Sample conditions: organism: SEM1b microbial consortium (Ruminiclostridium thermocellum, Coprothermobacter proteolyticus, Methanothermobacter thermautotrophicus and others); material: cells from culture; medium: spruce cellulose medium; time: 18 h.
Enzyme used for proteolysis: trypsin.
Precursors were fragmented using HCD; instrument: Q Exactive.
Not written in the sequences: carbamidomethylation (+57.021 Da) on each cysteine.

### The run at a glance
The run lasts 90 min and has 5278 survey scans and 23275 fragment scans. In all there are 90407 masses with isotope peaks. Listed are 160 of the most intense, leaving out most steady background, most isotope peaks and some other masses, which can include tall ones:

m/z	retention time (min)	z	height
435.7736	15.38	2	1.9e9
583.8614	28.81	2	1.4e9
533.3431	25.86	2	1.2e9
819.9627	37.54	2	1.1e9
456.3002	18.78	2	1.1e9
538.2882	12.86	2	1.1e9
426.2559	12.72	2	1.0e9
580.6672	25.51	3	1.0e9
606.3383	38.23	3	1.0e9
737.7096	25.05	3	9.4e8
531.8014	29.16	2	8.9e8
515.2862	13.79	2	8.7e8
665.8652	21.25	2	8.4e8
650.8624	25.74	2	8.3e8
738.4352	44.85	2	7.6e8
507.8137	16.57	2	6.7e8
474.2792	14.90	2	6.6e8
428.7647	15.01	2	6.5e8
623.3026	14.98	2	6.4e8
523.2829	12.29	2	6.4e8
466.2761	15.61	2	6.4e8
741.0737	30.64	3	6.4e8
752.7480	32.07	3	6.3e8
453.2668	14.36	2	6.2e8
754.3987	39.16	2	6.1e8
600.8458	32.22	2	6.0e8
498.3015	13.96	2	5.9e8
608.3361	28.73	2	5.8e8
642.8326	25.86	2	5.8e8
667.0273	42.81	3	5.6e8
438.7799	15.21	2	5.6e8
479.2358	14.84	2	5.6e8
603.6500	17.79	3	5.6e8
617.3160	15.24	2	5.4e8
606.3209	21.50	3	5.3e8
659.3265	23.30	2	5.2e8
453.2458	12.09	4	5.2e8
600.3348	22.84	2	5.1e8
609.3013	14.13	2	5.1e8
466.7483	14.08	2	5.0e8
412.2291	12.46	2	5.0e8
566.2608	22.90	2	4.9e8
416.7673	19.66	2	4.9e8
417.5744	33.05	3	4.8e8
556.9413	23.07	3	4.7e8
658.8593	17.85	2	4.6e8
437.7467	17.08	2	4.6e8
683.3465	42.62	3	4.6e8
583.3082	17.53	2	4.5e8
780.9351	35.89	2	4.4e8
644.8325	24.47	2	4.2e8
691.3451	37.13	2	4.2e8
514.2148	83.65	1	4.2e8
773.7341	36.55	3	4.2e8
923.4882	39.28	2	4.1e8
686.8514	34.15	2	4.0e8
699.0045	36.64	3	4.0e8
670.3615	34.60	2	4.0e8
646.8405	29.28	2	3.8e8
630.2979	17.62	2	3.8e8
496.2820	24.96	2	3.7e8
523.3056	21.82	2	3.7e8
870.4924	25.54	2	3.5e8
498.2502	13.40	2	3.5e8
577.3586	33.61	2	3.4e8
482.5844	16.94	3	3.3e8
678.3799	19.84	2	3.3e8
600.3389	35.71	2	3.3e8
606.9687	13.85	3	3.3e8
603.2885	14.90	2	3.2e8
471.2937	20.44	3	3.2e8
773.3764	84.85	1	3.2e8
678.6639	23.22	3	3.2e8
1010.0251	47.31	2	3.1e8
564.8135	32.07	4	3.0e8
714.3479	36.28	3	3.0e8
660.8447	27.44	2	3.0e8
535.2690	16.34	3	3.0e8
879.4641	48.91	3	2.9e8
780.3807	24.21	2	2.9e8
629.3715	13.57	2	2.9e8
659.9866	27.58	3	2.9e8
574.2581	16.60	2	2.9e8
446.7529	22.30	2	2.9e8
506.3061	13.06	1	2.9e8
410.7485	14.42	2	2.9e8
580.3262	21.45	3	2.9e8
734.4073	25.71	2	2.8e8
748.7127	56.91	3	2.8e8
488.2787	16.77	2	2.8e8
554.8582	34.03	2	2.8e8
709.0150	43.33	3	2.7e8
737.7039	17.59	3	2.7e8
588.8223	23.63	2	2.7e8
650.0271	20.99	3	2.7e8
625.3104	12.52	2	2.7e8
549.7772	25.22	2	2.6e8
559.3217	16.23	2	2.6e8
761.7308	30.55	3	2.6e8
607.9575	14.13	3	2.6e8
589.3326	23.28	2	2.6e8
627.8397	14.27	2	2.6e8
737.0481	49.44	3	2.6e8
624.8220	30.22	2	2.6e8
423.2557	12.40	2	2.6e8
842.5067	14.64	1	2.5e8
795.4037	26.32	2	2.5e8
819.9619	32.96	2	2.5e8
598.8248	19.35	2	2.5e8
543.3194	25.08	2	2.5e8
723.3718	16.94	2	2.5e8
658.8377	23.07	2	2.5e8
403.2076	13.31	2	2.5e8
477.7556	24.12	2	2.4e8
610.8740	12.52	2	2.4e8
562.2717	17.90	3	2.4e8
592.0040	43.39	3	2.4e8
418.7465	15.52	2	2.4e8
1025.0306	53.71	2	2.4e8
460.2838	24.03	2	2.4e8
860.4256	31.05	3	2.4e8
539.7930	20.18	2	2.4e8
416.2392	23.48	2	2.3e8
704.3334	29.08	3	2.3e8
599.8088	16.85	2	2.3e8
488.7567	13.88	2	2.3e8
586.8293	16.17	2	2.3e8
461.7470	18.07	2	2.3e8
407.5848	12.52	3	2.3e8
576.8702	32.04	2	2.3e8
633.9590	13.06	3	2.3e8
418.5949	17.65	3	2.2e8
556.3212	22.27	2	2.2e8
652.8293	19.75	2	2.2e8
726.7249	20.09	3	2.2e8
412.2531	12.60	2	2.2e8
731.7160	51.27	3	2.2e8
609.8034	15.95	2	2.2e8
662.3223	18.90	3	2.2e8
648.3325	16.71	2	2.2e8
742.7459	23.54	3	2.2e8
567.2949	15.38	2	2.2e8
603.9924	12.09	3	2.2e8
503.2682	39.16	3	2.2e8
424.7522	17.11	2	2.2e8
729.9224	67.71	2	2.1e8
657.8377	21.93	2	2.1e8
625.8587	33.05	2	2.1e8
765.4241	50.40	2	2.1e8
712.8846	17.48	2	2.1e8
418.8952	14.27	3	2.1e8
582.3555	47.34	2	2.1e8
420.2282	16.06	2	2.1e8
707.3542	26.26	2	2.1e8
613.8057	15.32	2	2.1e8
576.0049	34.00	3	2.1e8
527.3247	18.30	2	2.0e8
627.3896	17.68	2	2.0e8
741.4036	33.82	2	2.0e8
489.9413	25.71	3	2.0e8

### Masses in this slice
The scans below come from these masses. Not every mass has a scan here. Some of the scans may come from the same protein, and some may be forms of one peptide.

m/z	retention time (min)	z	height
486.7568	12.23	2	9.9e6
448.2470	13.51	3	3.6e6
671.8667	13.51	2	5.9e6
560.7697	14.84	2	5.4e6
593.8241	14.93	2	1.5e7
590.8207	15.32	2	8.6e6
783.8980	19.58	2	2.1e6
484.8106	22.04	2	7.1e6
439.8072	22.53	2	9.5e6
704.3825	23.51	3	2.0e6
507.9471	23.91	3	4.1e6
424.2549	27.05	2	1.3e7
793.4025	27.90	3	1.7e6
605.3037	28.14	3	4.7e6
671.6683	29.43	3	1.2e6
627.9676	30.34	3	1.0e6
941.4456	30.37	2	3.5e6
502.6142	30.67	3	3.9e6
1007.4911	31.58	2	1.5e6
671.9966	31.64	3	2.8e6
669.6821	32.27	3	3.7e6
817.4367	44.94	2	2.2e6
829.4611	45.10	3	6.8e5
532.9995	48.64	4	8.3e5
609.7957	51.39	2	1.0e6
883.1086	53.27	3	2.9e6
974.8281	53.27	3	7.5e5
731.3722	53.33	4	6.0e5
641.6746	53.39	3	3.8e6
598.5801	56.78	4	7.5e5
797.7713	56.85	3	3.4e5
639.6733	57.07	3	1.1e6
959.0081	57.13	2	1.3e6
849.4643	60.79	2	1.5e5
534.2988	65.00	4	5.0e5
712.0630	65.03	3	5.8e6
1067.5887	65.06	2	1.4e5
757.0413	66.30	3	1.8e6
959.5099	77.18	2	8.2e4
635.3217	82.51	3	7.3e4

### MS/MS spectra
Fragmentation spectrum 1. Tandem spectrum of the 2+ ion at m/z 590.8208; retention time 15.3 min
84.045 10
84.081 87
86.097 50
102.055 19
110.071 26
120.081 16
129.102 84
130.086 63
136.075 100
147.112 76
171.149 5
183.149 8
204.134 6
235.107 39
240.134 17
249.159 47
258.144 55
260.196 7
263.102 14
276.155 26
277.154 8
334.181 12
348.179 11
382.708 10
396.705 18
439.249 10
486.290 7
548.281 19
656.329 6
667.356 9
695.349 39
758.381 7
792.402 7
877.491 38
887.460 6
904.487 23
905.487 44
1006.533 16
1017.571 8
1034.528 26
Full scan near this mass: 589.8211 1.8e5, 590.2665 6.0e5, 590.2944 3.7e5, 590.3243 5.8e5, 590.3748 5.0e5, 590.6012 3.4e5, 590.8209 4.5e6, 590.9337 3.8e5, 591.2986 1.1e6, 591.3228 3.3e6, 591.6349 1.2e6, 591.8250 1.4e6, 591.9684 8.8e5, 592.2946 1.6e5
Putative peptide: YIDRFPIEK, probability 99%
Peak identities:
147.112  y1
276.155  y2
486.290  y4
904.487  y7
1017.571  y8
277.154  b2
548.281  b4
695.349  b5
348.179  b5^2
792.402  b6
396.705  b6^2
905.487  b7
1034.528  b8
129.102  y1-H2O
130.086  y1-NH3
258.144  y2-H2O
249.159  a2
667.356  a5
877.491  a7
1006.533  a8
84.045  imm. E-H2O
84.081  imm. K-NH3
86.097  imm. L/I
102.055  imm. E
120.081  imm. F
136.075  imm. Y

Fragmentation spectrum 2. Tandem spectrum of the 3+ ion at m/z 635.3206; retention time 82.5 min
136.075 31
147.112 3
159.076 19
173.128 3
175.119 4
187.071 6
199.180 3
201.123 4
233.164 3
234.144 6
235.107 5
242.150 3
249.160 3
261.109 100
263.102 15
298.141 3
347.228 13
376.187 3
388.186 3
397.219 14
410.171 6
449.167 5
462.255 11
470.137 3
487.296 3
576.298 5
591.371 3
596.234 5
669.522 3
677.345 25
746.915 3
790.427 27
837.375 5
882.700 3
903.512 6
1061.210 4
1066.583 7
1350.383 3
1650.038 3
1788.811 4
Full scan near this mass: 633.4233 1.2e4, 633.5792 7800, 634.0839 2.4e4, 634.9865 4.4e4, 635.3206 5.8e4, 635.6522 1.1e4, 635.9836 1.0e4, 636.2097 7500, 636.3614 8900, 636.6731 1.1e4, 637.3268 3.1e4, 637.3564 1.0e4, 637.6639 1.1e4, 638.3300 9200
Putative peptide: no reliable match

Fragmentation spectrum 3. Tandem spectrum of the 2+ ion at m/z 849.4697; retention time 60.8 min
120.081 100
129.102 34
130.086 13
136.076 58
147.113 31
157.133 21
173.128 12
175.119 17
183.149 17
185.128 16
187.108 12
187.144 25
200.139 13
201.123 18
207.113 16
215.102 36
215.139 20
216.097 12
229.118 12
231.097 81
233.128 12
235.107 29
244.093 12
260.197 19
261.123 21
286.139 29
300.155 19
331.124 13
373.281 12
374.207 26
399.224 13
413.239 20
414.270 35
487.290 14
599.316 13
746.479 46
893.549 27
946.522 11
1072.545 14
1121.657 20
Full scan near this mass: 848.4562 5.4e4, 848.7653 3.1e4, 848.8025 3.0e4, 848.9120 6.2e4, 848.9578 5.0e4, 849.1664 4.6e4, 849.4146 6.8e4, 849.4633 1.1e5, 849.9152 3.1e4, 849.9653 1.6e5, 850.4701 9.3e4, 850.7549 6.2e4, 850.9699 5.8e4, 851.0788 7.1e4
Putative peptide: VDFSQDLFPYLLLK, probability 90%
Peak identities:
147.113  y1
260.197  y2
373.281  y3
746.479  y6
893.549  y7
1121.657  y9
215.102  b2
129.102  y1-H2O
130.086  y1-NH3
187.108  a2
331.124  internal SQD
374.207  internal PYL
487.290  internal PYLL
120.081  imm. F
136.076  imm. Y

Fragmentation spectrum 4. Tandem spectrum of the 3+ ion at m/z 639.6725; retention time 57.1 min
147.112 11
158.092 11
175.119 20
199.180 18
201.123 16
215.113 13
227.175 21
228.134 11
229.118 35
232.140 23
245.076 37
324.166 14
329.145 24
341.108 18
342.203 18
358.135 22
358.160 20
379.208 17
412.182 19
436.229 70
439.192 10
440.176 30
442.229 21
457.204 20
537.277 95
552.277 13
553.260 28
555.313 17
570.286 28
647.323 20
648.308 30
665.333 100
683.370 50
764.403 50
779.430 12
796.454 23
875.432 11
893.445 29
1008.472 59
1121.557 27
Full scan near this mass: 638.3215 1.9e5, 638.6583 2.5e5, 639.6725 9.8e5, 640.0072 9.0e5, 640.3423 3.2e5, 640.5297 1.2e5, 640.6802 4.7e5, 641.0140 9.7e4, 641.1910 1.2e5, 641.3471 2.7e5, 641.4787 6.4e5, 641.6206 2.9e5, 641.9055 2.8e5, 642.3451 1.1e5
Putative peptide: QNDVLLILDEVQTGFGR, probability 99%
Peak identities:
175.119  y1
232.140  y2
379.208  y3
436.229  y4
537.277  y5
665.333  y6
764.403  y7
893.445  y8
1008.472  y9
1121.557  y10
358.135  b3
457.204  b4
570.286  b5
683.370  b6
796.454  b7
158.092  y1-NH3
647.323  y6-H2O
648.308  y6-NH3
324.166  y6-H2O^2
875.432  y8-H2O
341.108  b3-NH3
439.192  b4-H2O
440.176  b4-NH3
552.277  b5-H2O
553.260  b5-NH3
779.430  b7-NH3
215.113  a2
199.180  internal LL-CO
201.123  internal LD-CO
227.175  internal LL
228.134  internal VQ
229.118  internal LD
245.076  internal DE
329.145  internal NDV
342.203  internal ILD
358.160  internal LDE
442.229  internal NDVL

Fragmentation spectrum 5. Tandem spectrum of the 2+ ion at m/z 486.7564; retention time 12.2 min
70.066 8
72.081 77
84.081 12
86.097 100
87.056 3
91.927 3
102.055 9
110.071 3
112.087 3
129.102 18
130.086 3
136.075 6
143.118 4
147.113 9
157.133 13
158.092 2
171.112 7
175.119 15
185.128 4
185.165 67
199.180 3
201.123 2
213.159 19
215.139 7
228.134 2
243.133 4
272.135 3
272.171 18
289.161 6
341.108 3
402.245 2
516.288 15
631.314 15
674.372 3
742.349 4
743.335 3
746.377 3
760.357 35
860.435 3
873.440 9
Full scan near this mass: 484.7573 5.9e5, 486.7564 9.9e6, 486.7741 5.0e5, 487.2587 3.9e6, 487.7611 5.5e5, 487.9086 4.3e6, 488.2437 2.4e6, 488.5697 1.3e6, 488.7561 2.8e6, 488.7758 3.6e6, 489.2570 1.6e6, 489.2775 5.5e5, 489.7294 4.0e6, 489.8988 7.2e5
Putative peptide: VLEDNLNR, probability 90%
Peak identities:
175.119  y1
289.161  y2
402.245  y3
516.288  y4
631.314  y5
760.357  y6
873.440  y7
213.159  b2
158.092  y1-NH3
272.135  y2-NH3
742.349  y6-H2O
743.335  y6-NH3
185.165  a2
215.139  internal LE-CO
228.134  internal NL
243.133  internal LE
72.081  imm. V
86.097  imm. L/I
87.056  imm. N
102.055  imm. E
112.087  imm. R-NH3

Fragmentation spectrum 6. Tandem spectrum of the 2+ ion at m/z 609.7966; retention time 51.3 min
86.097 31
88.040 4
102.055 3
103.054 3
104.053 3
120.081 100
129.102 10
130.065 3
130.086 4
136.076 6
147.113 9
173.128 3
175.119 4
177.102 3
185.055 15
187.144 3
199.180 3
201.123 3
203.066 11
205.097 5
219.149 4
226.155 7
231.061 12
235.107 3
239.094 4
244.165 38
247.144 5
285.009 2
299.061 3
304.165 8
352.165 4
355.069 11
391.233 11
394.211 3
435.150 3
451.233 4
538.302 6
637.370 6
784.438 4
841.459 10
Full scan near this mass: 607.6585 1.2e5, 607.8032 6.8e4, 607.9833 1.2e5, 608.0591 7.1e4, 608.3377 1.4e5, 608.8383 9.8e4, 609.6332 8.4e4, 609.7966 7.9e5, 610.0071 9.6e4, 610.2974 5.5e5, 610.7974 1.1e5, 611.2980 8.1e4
Putative peptide: DDFGFVFFPK, probability 99%
Peak identities:
147.113  y1
244.165  y2
391.233  y3
538.302  y4
637.370  y5
784.438  y6
841.459  y7
231.061  b2
435.150  b4
129.102  y1-H2O
130.086  y1-NH3
226.155  y2-H2O
88.040  a1
203.066  a2
177.102  internal FG-CO
205.097  internal FG
219.149  internal FV-CO
247.144  internal FV
304.165  internal GFV
352.165  internal FGF
394.211  internal FVF
451.233  internal FGFV
120.081  imm. F

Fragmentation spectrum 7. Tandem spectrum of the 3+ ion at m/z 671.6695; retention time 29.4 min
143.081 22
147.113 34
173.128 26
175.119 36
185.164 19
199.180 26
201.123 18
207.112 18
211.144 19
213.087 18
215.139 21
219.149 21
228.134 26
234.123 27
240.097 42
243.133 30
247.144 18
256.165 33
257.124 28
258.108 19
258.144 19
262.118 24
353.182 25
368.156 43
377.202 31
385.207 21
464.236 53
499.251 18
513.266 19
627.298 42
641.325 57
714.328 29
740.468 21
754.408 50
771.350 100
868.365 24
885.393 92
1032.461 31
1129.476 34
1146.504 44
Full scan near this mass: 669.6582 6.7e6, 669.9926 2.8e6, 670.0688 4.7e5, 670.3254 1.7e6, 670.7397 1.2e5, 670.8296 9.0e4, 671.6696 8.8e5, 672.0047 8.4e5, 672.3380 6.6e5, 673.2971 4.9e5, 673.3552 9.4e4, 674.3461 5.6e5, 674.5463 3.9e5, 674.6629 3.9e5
Putative peptide: AAIEQQLLNFNGSYSTEK, probability 99%
Peak identities:
147.113  y1
377.202  y3
464.236  y4
627.298  y5
714.328  y6
771.350  y7
885.393  y8
1032.461  y9
1146.504  y10
143.081  b2
256.165  b3
385.207  b4
513.266  b5
641.325  b6
754.408  b7
258.144  y2-H2O
868.365  y8-NH3
1129.476  y10-NH3
215.139  internal IE-CO
228.134  internal LN
234.123  internal NF-CO
240.097  internal EQ-H2O
243.133  internal IE
257.124  internal QQ
258.108  internal EQ
262.118  internal NF
499.251  internal IEQQ

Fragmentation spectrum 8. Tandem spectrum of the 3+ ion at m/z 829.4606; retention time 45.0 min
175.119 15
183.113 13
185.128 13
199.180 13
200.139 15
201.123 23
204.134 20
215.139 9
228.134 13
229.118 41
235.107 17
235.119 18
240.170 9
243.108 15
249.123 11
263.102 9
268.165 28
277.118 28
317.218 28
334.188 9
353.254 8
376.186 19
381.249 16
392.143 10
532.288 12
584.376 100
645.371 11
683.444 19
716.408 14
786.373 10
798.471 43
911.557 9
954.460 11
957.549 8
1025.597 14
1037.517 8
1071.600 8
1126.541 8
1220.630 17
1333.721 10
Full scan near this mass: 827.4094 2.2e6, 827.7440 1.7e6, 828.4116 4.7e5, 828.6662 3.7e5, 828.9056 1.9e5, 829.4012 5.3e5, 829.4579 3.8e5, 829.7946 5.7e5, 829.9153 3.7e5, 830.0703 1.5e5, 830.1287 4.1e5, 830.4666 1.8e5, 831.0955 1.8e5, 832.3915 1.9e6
Putative peptide: LDFEPTPHVLALQNIDVPGIIGK, probability 99%
Peak identities:
204.134  y2
317.218  y3
584.376  y6
683.444  y7
798.471  y8
911.557  y9
1025.597  y10
229.118  b2
376.186  b3
1220.630  b11
1333.721  b12
201.123  a2
185.128  internal LA
200.139  internal NI-CO
228.134  internal NI
235.107  internal DF-CO
235.119  internal PH
243.108  internal QN
249.123  internal FE-CO
263.102  internal DF
268.165  internal PGI
277.118  internal FE
334.188  internal PHV
381.249  internal PGII
392.143  internal DFE
532.288  internal PTPHV
645.371  internal PTPHVL

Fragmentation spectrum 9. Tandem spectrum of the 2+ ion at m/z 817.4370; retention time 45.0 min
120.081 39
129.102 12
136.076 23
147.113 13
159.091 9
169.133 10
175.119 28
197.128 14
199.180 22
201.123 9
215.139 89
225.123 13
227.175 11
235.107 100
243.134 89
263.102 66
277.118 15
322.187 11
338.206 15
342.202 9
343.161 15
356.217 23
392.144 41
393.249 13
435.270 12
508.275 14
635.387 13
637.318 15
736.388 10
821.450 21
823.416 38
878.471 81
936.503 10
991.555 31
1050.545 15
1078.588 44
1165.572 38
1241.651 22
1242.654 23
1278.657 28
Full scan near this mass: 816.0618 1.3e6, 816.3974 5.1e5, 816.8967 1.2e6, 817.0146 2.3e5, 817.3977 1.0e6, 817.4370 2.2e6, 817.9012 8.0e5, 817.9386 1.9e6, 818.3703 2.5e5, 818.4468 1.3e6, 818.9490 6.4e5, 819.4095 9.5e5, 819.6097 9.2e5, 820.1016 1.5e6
Putative peptide: EIIIDNISVEDFVK, probability 99%
Peak identities:
147.113  y1
393.249  y3
508.275  y4
637.318  y5
736.388  y6
823.416  y7
936.503  y8
1050.545  y9
1165.572  y10
1278.657  y11
243.134  b2
356.217  b3
129.102  y1-H2O
225.123  b2-H2O
338.206  b3-H2O
215.139  a2
199.180  internal II-CO
201.123  internal IS
227.175  internal II
235.107  internal DF-CO
263.102  internal DF
342.202  internal IID
343.161  internal IDN
392.144  internal EDF
120.081  imm. F

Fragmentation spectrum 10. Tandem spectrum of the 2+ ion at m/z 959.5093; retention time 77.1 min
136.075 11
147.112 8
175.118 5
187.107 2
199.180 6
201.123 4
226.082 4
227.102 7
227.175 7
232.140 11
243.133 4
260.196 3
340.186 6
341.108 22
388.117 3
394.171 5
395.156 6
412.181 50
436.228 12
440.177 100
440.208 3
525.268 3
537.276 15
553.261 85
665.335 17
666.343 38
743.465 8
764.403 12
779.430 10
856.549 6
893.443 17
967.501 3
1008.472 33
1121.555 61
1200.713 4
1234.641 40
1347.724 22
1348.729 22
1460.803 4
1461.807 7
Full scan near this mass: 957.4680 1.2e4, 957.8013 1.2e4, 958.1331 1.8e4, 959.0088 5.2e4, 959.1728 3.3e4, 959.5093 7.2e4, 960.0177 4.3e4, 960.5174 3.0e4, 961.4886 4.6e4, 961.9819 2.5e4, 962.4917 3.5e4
Putative peptide: QNDVLLILDEVQTGFGR isolated at M+1, probability 80% / Q[Deamidated]NDVLLILDEVQTGFGR, probability 15%
Peak identities under the best match:
175.118  y1
232.140  y2
436.228  y4
537.276  y5
665.335  y6
764.403  y7
893.443  y8
1008.472  y9
1121.555  y10
1234.641  y11
1347.724  y12
1460.803  y13
226.082  b2-NH3
341.108  b3-NH3
440.177  b4-NH3
553.261  b5-NH3
666.343  b6-NH3
779.430  b7-NH3
199.180  internal LL-CO
227.175  internal LL
1348.729  y12 isotope
1461.807  y13 isotope

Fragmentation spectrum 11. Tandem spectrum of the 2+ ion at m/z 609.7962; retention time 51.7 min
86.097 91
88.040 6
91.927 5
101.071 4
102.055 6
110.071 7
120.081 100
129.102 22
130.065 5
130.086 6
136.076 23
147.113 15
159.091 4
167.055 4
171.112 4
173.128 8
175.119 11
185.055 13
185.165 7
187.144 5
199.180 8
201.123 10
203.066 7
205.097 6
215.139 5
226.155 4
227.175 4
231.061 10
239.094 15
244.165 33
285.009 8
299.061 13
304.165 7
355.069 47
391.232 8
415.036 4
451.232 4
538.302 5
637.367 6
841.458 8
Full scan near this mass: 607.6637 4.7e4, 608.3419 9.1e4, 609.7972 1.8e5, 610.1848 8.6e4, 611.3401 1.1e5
Same precursor as scan 6 and at about the same time. The peaks in common include scan 6's b2, y1, y2, y3, y4, y5 and y7.
Putative peptide: DDFGFVFFPK, probability 99%
Peak identities:
147.113  y1
244.165  y2
391.232  y3
538.302  y4
637.367  y5
841.458  y7
231.061  b2
129.102  y1-H2O
130.086  y1-NH3
226.155  y2-H2O
88.040  a1
203.066  a2
304.165  internal GFV
451.232  internal FGFV
120.081  imm. F

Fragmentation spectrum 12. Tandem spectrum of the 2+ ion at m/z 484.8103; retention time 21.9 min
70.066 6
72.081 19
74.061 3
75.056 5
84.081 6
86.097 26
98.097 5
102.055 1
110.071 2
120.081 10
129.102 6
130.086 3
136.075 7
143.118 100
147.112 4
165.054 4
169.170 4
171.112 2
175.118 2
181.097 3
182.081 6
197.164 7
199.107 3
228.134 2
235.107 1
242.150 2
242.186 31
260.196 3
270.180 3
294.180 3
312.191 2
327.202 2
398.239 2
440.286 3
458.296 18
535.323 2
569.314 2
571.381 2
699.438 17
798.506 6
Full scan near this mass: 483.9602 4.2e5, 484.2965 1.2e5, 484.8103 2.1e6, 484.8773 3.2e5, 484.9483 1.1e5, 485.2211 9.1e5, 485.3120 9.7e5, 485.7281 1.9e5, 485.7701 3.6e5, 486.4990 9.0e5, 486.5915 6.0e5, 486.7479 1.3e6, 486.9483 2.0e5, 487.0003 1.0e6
Putative peptide: K[Acetyl]INLPITK, probability 50% / [Acetyl]-KINLPITK, probability 45%
Peak identities under the best match:
147.112  y1
458.296  y4
571.381  y5
798.506  y7
398.239  b3
129.102  y1-H2O
130.086  y1-NH3
440.286  y4-H2O
143.118  a1
228.134  internal IN
294.180  internal PIT-H2O
312.191  internal PIT
70.066  imm. P
74.061  imm. T
84.081  imm. K-NH3
86.097  imm. L/I

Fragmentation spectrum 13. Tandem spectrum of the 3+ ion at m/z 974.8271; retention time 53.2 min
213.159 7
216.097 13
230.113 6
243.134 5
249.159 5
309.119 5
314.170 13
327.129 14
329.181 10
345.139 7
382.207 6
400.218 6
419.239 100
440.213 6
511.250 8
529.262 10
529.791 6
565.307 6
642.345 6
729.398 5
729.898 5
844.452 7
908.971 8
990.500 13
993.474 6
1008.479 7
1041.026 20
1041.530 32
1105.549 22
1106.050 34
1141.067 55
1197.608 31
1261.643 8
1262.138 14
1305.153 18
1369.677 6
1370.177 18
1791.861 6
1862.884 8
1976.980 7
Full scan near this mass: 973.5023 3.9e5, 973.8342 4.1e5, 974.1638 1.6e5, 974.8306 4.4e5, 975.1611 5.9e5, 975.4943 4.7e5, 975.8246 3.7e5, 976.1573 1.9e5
Putative peptide: ALESQLAETYEMVSQIAPASIRDPFR, probability 99%
Peak identities:
419.239  y3
529.791  y9^2
565.307  y10^2
729.398  y13^2
844.452  y15^2
908.971  y16^2
990.500  y17^2
1041.026  y18^2
1105.549  y19^2
1141.067  y20^2
1197.608  y21^2
1261.643  y22^2
1305.153  y23^2
1369.677  y24^2
314.170  b3
529.262  b5
642.345  b6
511.250  b5-H2O
216.097  internal SQ
243.134  internal LE
327.129  internal ESQ-H2O
329.181  internal SQL
345.139  internal ESQ
400.218  internal SQLA
729.898  y13^2 isotope
1041.530  y18^2 isotope
1106.050  y19^2 isotope
1262.138  y22^2 isotope
1370.177  y24^2 isotope

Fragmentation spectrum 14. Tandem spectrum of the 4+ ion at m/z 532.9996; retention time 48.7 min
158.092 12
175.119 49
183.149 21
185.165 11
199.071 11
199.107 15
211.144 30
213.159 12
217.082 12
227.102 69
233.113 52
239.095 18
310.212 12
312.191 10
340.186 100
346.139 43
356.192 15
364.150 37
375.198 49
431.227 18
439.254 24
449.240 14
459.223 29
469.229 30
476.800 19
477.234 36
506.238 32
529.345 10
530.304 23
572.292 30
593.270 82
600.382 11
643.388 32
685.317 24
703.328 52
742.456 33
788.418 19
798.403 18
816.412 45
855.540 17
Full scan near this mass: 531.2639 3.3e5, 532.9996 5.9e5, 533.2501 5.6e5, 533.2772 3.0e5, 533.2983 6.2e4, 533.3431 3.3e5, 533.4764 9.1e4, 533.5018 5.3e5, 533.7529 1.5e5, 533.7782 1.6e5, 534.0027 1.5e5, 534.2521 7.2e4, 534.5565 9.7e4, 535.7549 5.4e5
Putative peptide: unknown

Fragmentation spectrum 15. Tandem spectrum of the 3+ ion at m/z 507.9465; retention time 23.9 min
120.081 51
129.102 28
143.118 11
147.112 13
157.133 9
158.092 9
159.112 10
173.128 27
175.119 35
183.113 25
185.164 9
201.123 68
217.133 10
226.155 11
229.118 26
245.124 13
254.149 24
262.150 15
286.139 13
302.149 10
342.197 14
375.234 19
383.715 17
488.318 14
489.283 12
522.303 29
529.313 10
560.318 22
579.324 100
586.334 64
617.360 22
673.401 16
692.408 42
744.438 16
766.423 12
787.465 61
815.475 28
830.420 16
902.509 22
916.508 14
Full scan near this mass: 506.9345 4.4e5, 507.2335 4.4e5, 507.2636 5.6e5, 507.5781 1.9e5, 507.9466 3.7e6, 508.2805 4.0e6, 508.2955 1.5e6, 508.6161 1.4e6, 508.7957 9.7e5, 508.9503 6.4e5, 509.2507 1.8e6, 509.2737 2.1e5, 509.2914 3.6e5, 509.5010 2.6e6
Putative peptide: KPFGVGPM[Oxidation]IGFLSR, probability 99%
Peak identities:
175.119  y1
262.150  y2
375.234  y3
522.303  y4
579.324  y5
692.408  y6
226.155  b2
529.313  b5
586.334  b6
342.197  b7^2
830.420  b8
158.092  y1-NH3
245.124  y2-NH3
766.423  b8-CH4SO
254.149  internal VGP
302.149  internal PFG
120.081  imm. F
Probably co-isolated: LSAALAGWVK, 2+, precursor 508.30. Ions: y1 147.112, b2 201.123, y4 489.283, y5 560.318, y6 673.401, y7 744.438, y8 815.475, y9 902.509

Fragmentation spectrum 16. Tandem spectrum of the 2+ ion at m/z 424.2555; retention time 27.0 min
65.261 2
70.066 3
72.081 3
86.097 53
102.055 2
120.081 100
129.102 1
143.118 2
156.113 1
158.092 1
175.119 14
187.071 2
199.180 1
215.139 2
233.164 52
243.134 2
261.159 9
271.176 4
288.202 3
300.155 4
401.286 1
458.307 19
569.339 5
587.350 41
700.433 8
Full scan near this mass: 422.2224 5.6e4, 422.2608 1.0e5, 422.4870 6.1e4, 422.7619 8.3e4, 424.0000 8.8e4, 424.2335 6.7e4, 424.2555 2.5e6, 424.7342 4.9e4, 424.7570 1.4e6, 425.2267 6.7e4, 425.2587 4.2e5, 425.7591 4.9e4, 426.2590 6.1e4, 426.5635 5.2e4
Putative peptide: FLEGLIR, probability 99%
Peak identities:
175.119  y1
288.202  y2
401.286  y3
458.307  y4
587.350  y5
700.433  y6
261.159  b2
158.092  y1-NH3
271.176  y2-NH3
569.339  y5-H2O
233.164  a2
187.071  internal EG
215.139  internal LE-CO
243.134  internal LE
300.155  internal LEG
86.097  imm. L/I
102.055  imm. E
120.081  imm. F

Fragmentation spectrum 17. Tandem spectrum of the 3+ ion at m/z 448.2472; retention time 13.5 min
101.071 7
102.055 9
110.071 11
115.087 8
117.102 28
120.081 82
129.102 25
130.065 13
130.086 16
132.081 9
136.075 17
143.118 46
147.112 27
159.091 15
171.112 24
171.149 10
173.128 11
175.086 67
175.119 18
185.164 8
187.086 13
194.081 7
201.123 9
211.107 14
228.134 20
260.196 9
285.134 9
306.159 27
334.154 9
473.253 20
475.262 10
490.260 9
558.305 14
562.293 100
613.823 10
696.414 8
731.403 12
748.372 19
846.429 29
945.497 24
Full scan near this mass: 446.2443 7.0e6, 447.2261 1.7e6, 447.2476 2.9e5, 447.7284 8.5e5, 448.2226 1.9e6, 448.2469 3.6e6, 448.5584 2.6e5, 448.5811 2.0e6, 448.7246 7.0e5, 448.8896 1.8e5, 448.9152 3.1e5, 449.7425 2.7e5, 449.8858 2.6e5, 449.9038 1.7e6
Putative peptide: VQAVVDELRGEK, probability 90%
Peak identities:
147.112  y1
731.403  y6
846.429  y7
945.497  y8
473.253  y8^2
558.305  y10^2
228.134  b2
129.102  y1-H2O
130.086  y1-NH3
613.823  y11-NH3^2
211.107  b2-NH3
101.071  imm. Q
102.055  imm. E

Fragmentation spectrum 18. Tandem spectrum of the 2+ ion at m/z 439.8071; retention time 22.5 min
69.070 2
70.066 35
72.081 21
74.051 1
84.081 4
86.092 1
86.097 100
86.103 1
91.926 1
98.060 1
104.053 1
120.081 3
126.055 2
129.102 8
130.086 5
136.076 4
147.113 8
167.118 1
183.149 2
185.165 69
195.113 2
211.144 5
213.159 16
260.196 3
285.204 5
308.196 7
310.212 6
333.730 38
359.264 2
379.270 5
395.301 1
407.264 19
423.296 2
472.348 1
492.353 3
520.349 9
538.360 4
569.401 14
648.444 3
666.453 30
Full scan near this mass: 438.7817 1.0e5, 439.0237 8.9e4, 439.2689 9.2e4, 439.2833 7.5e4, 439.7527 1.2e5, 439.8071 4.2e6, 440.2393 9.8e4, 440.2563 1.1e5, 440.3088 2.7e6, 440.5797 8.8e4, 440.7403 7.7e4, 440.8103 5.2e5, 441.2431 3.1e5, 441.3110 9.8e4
Putative peptide: IVPPLVIK, probability 99%
Peak identities:
147.113  y1
260.196  y2
359.264  y3
472.348  y4
569.401  y5
285.204  y5^2
666.453  y6
333.730  y6^2
213.159  b2
310.212  b3
407.264  b4
520.349  b5
129.102  y1-H2O
130.086  y1-NH3
185.165  a2
379.270  a4
492.353  a5
167.118  internal PP-CO
183.149  internal PL-CO
195.113  internal PP
211.144  internal PL
308.196  internal PPL
423.296  internal PLVI
70.066  imm. P
72.081  imm. V
84.081  imm. K-NH3
86.097  imm. L/I

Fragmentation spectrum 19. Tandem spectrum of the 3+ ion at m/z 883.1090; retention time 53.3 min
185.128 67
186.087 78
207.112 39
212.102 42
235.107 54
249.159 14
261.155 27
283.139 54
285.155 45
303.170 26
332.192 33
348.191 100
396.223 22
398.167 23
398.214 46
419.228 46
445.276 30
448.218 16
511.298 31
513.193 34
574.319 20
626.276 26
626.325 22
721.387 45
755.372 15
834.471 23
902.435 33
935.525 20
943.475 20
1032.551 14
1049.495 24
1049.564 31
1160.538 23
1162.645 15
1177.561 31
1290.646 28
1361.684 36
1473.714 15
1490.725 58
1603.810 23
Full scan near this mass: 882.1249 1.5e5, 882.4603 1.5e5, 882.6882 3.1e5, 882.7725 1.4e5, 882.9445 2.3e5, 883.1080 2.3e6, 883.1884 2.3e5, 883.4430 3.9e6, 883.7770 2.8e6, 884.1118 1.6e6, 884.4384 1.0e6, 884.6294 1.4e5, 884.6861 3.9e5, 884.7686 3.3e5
Putative peptide: AIYALDDPNAIEALQFFEDLHNK, probability 99%
Peak identities:
261.155  y2
398.214  y3
511.298  y4
626.325  y5
755.372  y6
902.435  y7
1049.495  y8
1177.561  y9
1290.646  y10
1361.684  y11
1490.725  y12
1603.810  y13
943.475  y16^2
185.128  b2
348.191  b3
419.228  b4
1160.538  y9-NH3
186.087  internal NA
207.112  internal YA-CO
212.102  internal PN
235.107  internal YA
283.139  internal PNA
396.223  internal PNAI
398.167  internal DPNA

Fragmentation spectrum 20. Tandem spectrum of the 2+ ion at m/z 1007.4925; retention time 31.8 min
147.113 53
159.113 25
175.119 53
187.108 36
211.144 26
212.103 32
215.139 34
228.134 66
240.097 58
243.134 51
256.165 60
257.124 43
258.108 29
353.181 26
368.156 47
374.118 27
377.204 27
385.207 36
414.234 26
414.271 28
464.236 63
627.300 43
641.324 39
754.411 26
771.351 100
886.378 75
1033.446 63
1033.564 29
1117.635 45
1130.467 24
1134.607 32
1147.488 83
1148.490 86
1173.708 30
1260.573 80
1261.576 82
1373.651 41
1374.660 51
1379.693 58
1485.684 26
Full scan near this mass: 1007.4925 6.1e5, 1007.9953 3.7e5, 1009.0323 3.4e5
Relative to scan 7, this peptide measures about 0.98 Da heavier. Shared peaks include scan 7's b4, b6, b7, y1, y3, y4, y5 and y7. Moved by the same mass: scan 7's y8 to 886.378, y9 to 1033.446, y10 to 1147.488.
Putative peptide: AAIEQQLLNFN[Deamidated]GSYSTEK, probability 99%
Peak identities:
147.113  y1
377.204  y3
464.236  y4
627.300  y5
771.351  y7
886.378  y8
1033.446  y9
1147.488  y10
1260.573  y11
1373.651  y12
256.165  b3
385.207  b4
641.324  b6
754.411  b7
1130.467  y10-NH3
215.139  internal IE-CO
228.134  internal LN
240.097  internal EQ-H2O
243.134  internal IE
257.124  internal QQ
258.108  internal EQ
1148.490  y10 isotope
1261.576  y11 isotope
1374.660  y12 isotope

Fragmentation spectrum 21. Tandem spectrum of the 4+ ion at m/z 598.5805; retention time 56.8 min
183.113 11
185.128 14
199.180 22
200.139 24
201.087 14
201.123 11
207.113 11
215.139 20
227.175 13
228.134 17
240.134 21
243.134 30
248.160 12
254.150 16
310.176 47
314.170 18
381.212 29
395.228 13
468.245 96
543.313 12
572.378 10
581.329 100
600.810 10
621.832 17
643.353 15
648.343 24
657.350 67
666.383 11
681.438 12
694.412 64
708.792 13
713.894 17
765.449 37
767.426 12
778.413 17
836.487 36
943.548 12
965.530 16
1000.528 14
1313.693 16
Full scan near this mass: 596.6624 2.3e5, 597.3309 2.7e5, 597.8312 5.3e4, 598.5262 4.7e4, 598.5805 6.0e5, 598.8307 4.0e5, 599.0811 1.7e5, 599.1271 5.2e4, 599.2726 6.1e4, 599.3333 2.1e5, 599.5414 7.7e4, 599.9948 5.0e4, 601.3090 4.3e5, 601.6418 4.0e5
Putative peptide: EKGIDKDTLIEAIEAALISAYK, probability 99%
Peak identities:
310.176  y2
381.212  y3
468.245  y4
581.329  y5
694.412  y6
765.449  y7
836.487  y8
965.530  y9
1000.528  b9
621.832  b11^2
1313.693  b12
657.350  b12^2
713.894  b13^2
778.413  b14^2
240.134  b2-H2O
648.343  b12-H2O^2
183.113  internal IS-H2O
185.128  internal AI
199.180  internal LI-CO
201.087  internal EA
201.123  internal IS
215.139  internal TL
227.175  internal LI
243.134  internal IE
314.170  internal IEA

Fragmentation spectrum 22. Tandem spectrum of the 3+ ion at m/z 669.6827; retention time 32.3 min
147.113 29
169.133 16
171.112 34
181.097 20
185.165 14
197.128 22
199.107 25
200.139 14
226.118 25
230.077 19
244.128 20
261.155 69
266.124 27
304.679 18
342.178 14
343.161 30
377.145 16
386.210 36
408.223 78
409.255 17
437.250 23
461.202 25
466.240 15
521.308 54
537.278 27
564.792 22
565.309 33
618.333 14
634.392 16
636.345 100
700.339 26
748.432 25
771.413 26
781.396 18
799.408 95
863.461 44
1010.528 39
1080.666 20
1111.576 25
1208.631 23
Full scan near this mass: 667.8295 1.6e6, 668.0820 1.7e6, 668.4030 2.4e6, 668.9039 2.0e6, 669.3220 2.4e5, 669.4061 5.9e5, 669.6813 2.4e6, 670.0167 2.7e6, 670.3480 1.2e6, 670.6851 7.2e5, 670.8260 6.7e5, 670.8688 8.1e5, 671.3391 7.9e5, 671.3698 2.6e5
Putative peptide: VSLHQAYPTFDNLLFNK, probability 99%
Peak identities:
147.113  y1
261.155  y2
408.223  y3
521.308  y4
634.392  y5
748.432  y6
863.461  y7
1010.528  y8
1111.576  y9
1208.631  y10
437.250  b4
565.309  b5
636.345  b6
799.408  b7
244.128  y2-NH3
618.333  b6-H2O
781.396  b7-H2O
409.255  a4
771.413  a7
171.112  internal PT-CO
181.097  internal PT-H2O
199.107  internal PT
230.077  internal DN
266.124  internal HQ
343.161  internal DNL
377.145  internal FDN
461.202  internal PTFD
466.240  internal SLHQ

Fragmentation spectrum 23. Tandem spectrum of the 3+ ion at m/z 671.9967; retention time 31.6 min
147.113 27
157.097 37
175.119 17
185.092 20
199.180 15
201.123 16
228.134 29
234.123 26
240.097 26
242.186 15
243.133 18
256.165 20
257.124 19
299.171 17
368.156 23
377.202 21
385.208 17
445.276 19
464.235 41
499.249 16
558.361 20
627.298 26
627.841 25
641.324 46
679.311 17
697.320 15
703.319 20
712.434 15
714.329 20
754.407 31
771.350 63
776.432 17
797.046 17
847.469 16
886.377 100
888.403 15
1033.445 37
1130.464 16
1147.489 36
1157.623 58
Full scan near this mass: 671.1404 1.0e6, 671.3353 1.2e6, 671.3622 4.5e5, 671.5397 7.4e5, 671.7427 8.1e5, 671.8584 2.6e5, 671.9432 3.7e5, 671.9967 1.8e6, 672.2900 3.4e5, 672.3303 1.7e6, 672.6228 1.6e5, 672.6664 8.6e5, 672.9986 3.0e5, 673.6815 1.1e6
The same neutral mass as scan 20, at another charge and at about the same time. Shared peaks include scan 20's y1, y3, y4, y5, y7, y8, y9 and y10.
Putative peptide: AAIEQQLLNFN[Deamidated]GSYSTEK, probability 99%
Peak identities:
147.113  y1
377.202  y3
464.235  y4
627.298  y5
714.329  y6
771.350  y7
886.377  y8
1033.445  y9
1147.489  y10
256.165  b3
385.208  b4
641.324  b6
754.407  b7
1130.464  y10-NH3
228.134  internal LN
243.133  internal IE
257.124  internal QQ
499.249  internal IEQQ

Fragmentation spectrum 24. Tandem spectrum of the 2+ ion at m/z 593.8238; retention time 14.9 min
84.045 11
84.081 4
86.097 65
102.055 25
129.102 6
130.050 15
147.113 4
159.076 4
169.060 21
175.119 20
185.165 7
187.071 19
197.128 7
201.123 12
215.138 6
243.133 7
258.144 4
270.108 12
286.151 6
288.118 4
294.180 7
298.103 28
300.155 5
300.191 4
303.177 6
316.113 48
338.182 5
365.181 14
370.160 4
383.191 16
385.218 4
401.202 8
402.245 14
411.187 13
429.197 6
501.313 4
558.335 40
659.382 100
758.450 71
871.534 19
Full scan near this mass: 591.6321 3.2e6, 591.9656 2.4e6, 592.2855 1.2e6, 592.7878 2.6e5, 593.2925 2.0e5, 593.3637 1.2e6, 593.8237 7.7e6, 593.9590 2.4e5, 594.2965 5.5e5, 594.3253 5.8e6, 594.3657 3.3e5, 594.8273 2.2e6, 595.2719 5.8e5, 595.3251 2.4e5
Putative peptide: EGEIVTGVVQR, probability 99%
Peak identities:
175.119  y1
303.177  y2
402.245  y3
501.313  y4
558.335  y5
659.382  y6
758.450  y7
871.534  y8
187.071  b2
316.113  b3
429.197  b4
286.151  y2-NH3
385.218  y3-NH3
169.060  b2-H2O
298.103  b3-H2O
411.187  b4-H2O
102.055  a1
159.076  a2
288.118  a3
401.202  a4
201.123  internal VT
215.138  internal EI-CO
243.133  internal EI
258.144  internal VTG
300.155  internal GEI
84.045  imm. E-H2O
86.097  imm. L/I

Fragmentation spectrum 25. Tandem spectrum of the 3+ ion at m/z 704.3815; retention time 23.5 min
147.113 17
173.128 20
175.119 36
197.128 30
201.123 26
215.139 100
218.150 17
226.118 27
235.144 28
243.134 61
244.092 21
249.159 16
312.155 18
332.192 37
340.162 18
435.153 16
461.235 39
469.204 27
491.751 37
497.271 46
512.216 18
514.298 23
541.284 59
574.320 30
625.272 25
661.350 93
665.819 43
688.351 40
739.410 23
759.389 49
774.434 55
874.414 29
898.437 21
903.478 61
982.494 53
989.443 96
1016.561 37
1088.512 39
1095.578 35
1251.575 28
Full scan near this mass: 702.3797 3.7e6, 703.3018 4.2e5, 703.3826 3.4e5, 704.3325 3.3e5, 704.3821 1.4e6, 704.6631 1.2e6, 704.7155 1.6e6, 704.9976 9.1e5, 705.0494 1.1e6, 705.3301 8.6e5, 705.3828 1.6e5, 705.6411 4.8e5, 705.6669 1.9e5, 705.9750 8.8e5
Putative peptide: KVTANPQNELLEISIENAK, probability 99%
Peak identities:
147.113  y1
218.150  y2
332.192  y3
461.235  y4
574.320  y5
661.350  y6
774.434  y7
903.478  y8
1016.561  y9
514.298  b5
739.410  b7
982.494  b9
491.751  b9^2
1095.578  b10
201.123  y2-NH3
497.271  b5-NH3
215.139  internal EL-CO
226.118  internal PQ
243.134  internal EL
244.092  internal NE
340.162  internal NPQ
469.204  internal PQNE

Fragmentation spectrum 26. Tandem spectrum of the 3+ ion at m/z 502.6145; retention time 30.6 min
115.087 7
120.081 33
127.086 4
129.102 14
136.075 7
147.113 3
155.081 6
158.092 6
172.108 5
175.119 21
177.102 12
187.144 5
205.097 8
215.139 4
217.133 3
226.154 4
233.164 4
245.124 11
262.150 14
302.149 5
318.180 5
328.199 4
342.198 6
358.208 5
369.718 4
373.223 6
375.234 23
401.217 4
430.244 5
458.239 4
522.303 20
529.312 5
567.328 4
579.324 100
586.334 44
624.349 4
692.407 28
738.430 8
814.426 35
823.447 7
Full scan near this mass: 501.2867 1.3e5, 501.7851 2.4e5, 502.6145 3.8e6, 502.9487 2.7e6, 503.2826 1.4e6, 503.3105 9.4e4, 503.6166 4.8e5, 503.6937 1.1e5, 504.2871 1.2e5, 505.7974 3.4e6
Compared with scan 15, the neutral mass is about 16.00 Da lighter. Shared peaks include scan 15's b6, b7^2, y1, y2, y3, y4, y5 and y6. Shifted by that mass: scan 15's b8 to 814.426.
Putative peptide: KPFGVGPMIGFLSR, probability 99%
Peak identities:
175.119  y1
262.150  y2
375.234  y3
522.303  y4
579.324  y5
692.407  y6
823.447  y7
226.154  b2
373.223  b3
430.244  b4
529.312  b5
586.334  b6
342.198  b7^2
814.426  b8
158.092  y1-NH3
245.124  y2-NH3
358.208  y3-NH3
127.086  internal GP-CO
155.081  internal GP
177.102  internal FG-CO
205.097  internal FG
302.149  internal PFG
318.180  internal IGF
401.217  internal PFGV
458.239  internal PFGVG
120.081  imm. F

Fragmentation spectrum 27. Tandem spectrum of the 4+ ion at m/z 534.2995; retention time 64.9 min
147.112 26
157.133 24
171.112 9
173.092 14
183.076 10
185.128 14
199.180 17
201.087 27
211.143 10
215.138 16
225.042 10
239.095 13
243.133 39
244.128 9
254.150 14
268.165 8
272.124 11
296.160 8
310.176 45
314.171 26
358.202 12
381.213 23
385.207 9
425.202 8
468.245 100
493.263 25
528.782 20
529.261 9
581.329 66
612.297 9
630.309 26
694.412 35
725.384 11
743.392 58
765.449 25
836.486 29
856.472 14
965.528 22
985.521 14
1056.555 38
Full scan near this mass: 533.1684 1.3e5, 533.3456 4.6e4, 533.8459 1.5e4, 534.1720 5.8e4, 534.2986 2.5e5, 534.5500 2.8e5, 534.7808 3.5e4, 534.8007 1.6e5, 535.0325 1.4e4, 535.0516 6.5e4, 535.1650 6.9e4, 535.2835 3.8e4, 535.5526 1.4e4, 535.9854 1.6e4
Relative to scan 21, this peptide measures about 257.12 Da lighter. Shared peaks include that scan's y2, y3, y4, y5, y6, y7, y8 and y9. Moved by the same mass, divided by the ion's charge: that scan's b9 to 743.392 (b7 here), b11^2 to 493.263 (b9^2 here), b12 to 1056.555 (b10 here), b12^2 to 528.782 (b10^2 here).
Putative peptide: GIDKDTLIEAIEAALISAYK, probability 90%
Peak identities:
147.112  y1
310.176  y2
381.213  y3
468.245  y4
581.329  y5
694.412  y6
765.449  y7
836.486  y8
965.528  y9
171.112  b2
529.261  b5
630.309  b6
743.392  b7
856.472  b8
985.521  b9
493.263  b9^2
1056.555  b10
528.782  b10^2
612.297  b6-H2O
725.384  b7-H2O
157.133  internal AI-CO
173.092  internal EA-CO
183.076  internal EA-H2O
185.128  internal AI
201.087  internal EA
215.138  internal TL
243.133  internal IE
244.128  internal DK
272.124  internal EAA
296.160  internal IEA-H2O
314.171  internal IEA
385.207  internal AIEA

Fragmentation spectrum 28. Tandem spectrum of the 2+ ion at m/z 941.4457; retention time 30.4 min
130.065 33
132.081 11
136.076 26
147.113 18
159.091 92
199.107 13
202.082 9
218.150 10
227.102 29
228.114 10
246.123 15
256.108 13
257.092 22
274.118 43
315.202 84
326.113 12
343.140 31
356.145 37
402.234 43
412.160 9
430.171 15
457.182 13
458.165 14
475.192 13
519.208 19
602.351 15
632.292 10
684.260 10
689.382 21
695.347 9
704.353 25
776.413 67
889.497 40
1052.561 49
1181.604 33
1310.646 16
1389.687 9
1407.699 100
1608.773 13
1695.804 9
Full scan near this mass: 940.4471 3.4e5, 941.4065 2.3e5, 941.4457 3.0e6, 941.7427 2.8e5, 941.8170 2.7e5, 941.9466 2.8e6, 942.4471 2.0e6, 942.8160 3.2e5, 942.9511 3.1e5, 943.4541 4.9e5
Putative peptide: WSSNPEEYISSSLSPAK, probability 99%
Peak identities:
147.113  y1
218.150  y2
315.202  y3
402.234  y4
602.351  y6
689.382  y7
776.413  y8
889.497  y9
1052.561  y10
1181.604  y11
1310.646  y12
1407.699  y13
704.353  y13^2
1608.773  y15
1695.804  y16
274.118  b2
475.192  b4
1389.687  y13-H2O
695.347  y13-H2O^2
256.108  b2-H2O
343.140  b3-H2O
457.182  b4-H2O
458.165  b4-NH3
684.260  b6-NH3
246.123  a2
199.107  internal PE-CO
202.082  internal SN
227.102  internal PE
356.145  internal PEE
519.208  internal PEEY
632.292  internal PEEYI
136.076  imm. Y
159.091  imm. W

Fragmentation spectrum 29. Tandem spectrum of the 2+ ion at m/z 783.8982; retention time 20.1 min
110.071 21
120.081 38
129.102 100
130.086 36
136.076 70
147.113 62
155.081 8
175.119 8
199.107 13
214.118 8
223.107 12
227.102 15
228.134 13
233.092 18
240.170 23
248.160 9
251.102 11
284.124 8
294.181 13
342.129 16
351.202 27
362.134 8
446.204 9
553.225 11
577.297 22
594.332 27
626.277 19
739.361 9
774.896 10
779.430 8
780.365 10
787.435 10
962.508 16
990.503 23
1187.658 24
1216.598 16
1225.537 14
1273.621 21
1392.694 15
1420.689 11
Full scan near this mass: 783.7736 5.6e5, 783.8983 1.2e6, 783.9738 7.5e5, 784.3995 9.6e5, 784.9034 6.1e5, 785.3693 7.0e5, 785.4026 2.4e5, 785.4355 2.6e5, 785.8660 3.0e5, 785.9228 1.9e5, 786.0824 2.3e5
Putative peptide: YSEPFRPLPEGFK, probability 99%
Peak identities:
147.113  y1
294.181  y2
351.202  y3
577.297  y5
787.435  y7
1187.658  y10
594.332  y10^2
251.102  b2
780.365  b6
990.503  b8
1216.598  b10
1273.621  b11
1420.689  b12
129.102  y1-H2O
130.086  y1-NH3
233.092  b2-H2O
362.134  b3-H2O
223.107  a2
962.508  a8
1392.694  a12
774.896  precursor-H2O^2
199.107  internal EP-CO
227.102  internal EP
284.124  internal PEG
120.081  imm. F
136.076  imm. Y

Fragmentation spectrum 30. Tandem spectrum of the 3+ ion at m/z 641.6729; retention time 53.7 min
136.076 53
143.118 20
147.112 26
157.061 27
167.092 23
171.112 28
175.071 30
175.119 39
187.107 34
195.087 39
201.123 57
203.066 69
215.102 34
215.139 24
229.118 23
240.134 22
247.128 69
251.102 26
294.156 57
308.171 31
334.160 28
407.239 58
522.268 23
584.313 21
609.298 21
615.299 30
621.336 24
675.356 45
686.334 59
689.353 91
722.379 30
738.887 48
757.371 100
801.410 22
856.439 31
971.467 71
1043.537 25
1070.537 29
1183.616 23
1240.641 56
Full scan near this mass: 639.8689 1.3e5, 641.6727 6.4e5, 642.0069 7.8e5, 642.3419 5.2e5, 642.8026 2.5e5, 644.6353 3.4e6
Putative peptide: KEEIDAAVDVLGHVISDL, probability 99%
Peak identities:
247.128  y2
334.160  y3
615.299  b5
686.334  b6
757.371  b7
856.439  b8
971.467  b9
1070.537  b10
1183.616  b11
1240.641  b12
689.353  b13^2
738.887  b14^2
229.118  y2-H2O
722.379  y7-H2O
240.134  b2-H2O
143.118  internal AV-CO
167.092  internal GH-CO
171.112  internal AV
175.071  internal SD-CO
187.107  internal VD-CO
195.087  internal GH
201.123  internal IS
203.066  internal SD
215.102  internal VD
294.156  internal GHV
308.171  internal LGH
407.239  internal VLGH

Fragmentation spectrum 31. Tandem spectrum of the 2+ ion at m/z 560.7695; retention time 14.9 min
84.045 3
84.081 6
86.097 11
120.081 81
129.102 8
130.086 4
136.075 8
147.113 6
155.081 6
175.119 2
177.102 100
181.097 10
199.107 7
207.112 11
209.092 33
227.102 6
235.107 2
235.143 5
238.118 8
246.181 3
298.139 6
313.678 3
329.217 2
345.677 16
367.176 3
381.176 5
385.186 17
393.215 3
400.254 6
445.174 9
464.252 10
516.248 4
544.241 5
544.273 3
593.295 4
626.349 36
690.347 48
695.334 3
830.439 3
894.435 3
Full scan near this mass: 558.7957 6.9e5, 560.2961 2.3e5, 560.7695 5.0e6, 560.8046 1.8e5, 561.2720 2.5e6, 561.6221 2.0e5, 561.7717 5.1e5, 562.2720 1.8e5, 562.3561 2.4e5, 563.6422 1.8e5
Putative peptide: EPGFPEAM[Oxidation]VK, probability 99%
Peak identities:
147.113  y1
246.181  y2
393.215  y3
464.252  y4
593.295  y5
690.347  y6
345.677  y6^2
894.435  y8
227.102  b2
129.102  y1-H2O
130.086  y1-NH3
329.217  y3-CH4SO
400.254  y4-CH4SO
626.349  y6-CH4SO
313.678  y6-CH4SO^2
830.439  y8-CH4SO
209.092  b2-H2O
199.107  a2
155.081  internal PG
298.139  internal PEA
445.174  internal PEAM[Oxidation]
544.241  internal PEAM[Oxidation]V
84.045  imm. E-H2O
84.081  imm. K-NH3
120.081  imm. F

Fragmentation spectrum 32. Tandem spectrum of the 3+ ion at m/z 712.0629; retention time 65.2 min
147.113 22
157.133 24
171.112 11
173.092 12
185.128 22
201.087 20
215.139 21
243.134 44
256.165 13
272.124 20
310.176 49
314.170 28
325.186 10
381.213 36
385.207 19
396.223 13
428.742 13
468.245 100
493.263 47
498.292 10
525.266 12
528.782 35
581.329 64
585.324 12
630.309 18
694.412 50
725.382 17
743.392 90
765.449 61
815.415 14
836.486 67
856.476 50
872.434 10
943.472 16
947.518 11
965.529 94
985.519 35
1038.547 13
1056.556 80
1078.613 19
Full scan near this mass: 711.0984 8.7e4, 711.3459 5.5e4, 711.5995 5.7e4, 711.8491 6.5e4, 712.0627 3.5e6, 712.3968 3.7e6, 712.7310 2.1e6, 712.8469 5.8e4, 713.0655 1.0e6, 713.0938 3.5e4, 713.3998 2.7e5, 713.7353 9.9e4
Same neutral mass as scan 27, at another charge and at about the same time. Recurring here: that scan's y2, y3, y4, y5, y6, y7, y8 and y9.
Putative peptide: GIDKDTLIEAIEAALISAYK, probability 99%
Peak identities:
147.113  y1
310.176  y2
381.213  y3
468.245  y4
581.329  y5
694.412  y6
765.449  y7
836.486  y8
965.529  y9
1078.613  y10
171.112  b2
630.309  b6
743.392  b7
856.476  b8
428.742  b8^2
985.519  b9
493.263  b9^2
1056.556  b10
528.782  b10^2
585.324  b11^2
947.518  y9-H2O
396.223  b4-H2O
725.382  b7-H2O
1038.547  b10-H2O
157.133  internal AI-CO
173.092  internal EA-CO
185.128  internal AI
201.087  internal EA
215.139  internal TL
243.134  internal IE
256.165  internal AAL
272.124  internal EAA
314.170  internal IEA
385.207  internal AIEA

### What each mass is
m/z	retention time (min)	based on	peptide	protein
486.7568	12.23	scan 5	VLEDNLNR	atpC
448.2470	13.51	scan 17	VQAVVDELRGEK	nusA
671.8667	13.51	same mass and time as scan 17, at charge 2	VQAVVDELRGEK	nusA
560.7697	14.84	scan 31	EPGFPEAM[Oxidation]VK	atpC
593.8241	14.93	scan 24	EGEIVTGVVQR	nusA
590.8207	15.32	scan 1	YIDRFPIEK	atpC
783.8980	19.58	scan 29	YSEPFRPLPEGFK	argD
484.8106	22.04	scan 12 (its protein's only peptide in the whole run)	K[Acetyl]INLPITK (site uncertain)	fumB (rests on one peptide)
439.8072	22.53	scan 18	IVPPLVIK	argD
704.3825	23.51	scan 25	KVTANPQNELLEISIENAK	nusA
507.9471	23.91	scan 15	KPFGVGPM[Oxidation]IGFLSR	atpC
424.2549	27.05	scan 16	FLEGLIR	atpC
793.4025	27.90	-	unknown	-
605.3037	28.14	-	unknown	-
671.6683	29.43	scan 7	AAIEQQLLNFNGSYSTEK	nusA
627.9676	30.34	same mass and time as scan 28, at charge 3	WSSNPEEYISSSLSPAK	nusA
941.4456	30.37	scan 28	WSSNPEEYISSSLSPAK	nusA
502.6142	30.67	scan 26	KPFGVGPMIGFLSR	atpC
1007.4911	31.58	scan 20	AAIEQQLLNFN[Deamidated]GSYSTEK	nusA
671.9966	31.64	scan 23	AAIEQQLLNFN[Deamidated]GSYSTEK	nusA
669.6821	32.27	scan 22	VSLHQAYPTFDNLLFNK	Extracellular solute-binding protein family 1 (A3DE99)
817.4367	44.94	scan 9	EIIIDNISVEDFVK	Extracellular solute-binding protein family 1 (A3DE99)
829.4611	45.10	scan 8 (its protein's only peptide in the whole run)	LDFEPTPHVLALQNIDVPGIIGK	serA (rests on one peptide)
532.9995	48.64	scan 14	unknown	-
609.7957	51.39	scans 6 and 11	DDFGFVFFPK	Extracellular solute-binding protein family 1 (A3DE99)
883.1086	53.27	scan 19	AIYALDDPNAIEALQFFEDLHNK	Extracellular solute-binding protein family 1 (A3DE99)
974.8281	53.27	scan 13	ALESQLAETYEMVSQIAPASIRDPFR	atpC
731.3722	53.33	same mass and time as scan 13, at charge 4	ALESQLAETYEMVSQIAPASIRDPFR	atpC
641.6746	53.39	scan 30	KEEIDAAVDVLGHVISDL	argD
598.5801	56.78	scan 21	EKGIDKDTLIEAIEAALISAYK	nusA
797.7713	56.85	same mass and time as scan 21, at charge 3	EKGIDKDTLIEAIEAALISAYK	nusA
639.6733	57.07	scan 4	QNDVLLILDEVQTGFGR	argD
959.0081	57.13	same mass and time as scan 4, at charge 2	QNDVLLILDEVQTGFGR	argD
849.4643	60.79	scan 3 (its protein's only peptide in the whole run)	VDFSQDLFPYLLLK	Nucleotidyl transferase (A3DGV0) (rests on one peptide)
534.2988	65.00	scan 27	GIDKDTLIEAIEAALISAYK	nusA
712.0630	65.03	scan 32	GIDKDTLIEAIEAALISAYK	nusA
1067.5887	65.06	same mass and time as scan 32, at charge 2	GIDKDTLIEAIEAALISAYK	nusA
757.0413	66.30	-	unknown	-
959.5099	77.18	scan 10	QNDVLLILDEVQTGFGR isolated at M+1 (uncertain)	argD
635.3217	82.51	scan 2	unknown	-

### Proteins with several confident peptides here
- Scans 1, 5, 13, 15, 16, 26 and 31: 6 peptides of A-type ATP synthase subunit C (atpC, O27038, Methanothermobacter thermautotrophicus). These scans cover residues 94-128, 218-224, 326-333, 342-355 and 372-381 of its 385 residues.
- Scans 4, 10, 18, 29 and 30: 4 peptides of Acetylornithine aminotransferase (argD, O27392, Methanothermobacter thermautotrophicus). These scans cover residues 148-160, 209-225 and 365-390 of its 390 residues.
- Scans 6, 9, 11, 19 and 22: 4 peptides of Extracellular solute-binding protein family 1 (Cthe_1046, A3DE99, Acetivibrio thermocellus). These scans cover residues 249-271, 315-324, 397-413 and 417-430 of its 446 residues.
- Scans 7, 17, 20, 21, 23, 24, 25, 27, 28 and 32: 7 peptides of Transcription termination/antitermination protein NusA (nusA, A3DE47, Acetivibrio thermocellus). These scans cover residues 15-36, 63-81, 134-144, 258-269, 275-291 and 345-362 of its 404 residues.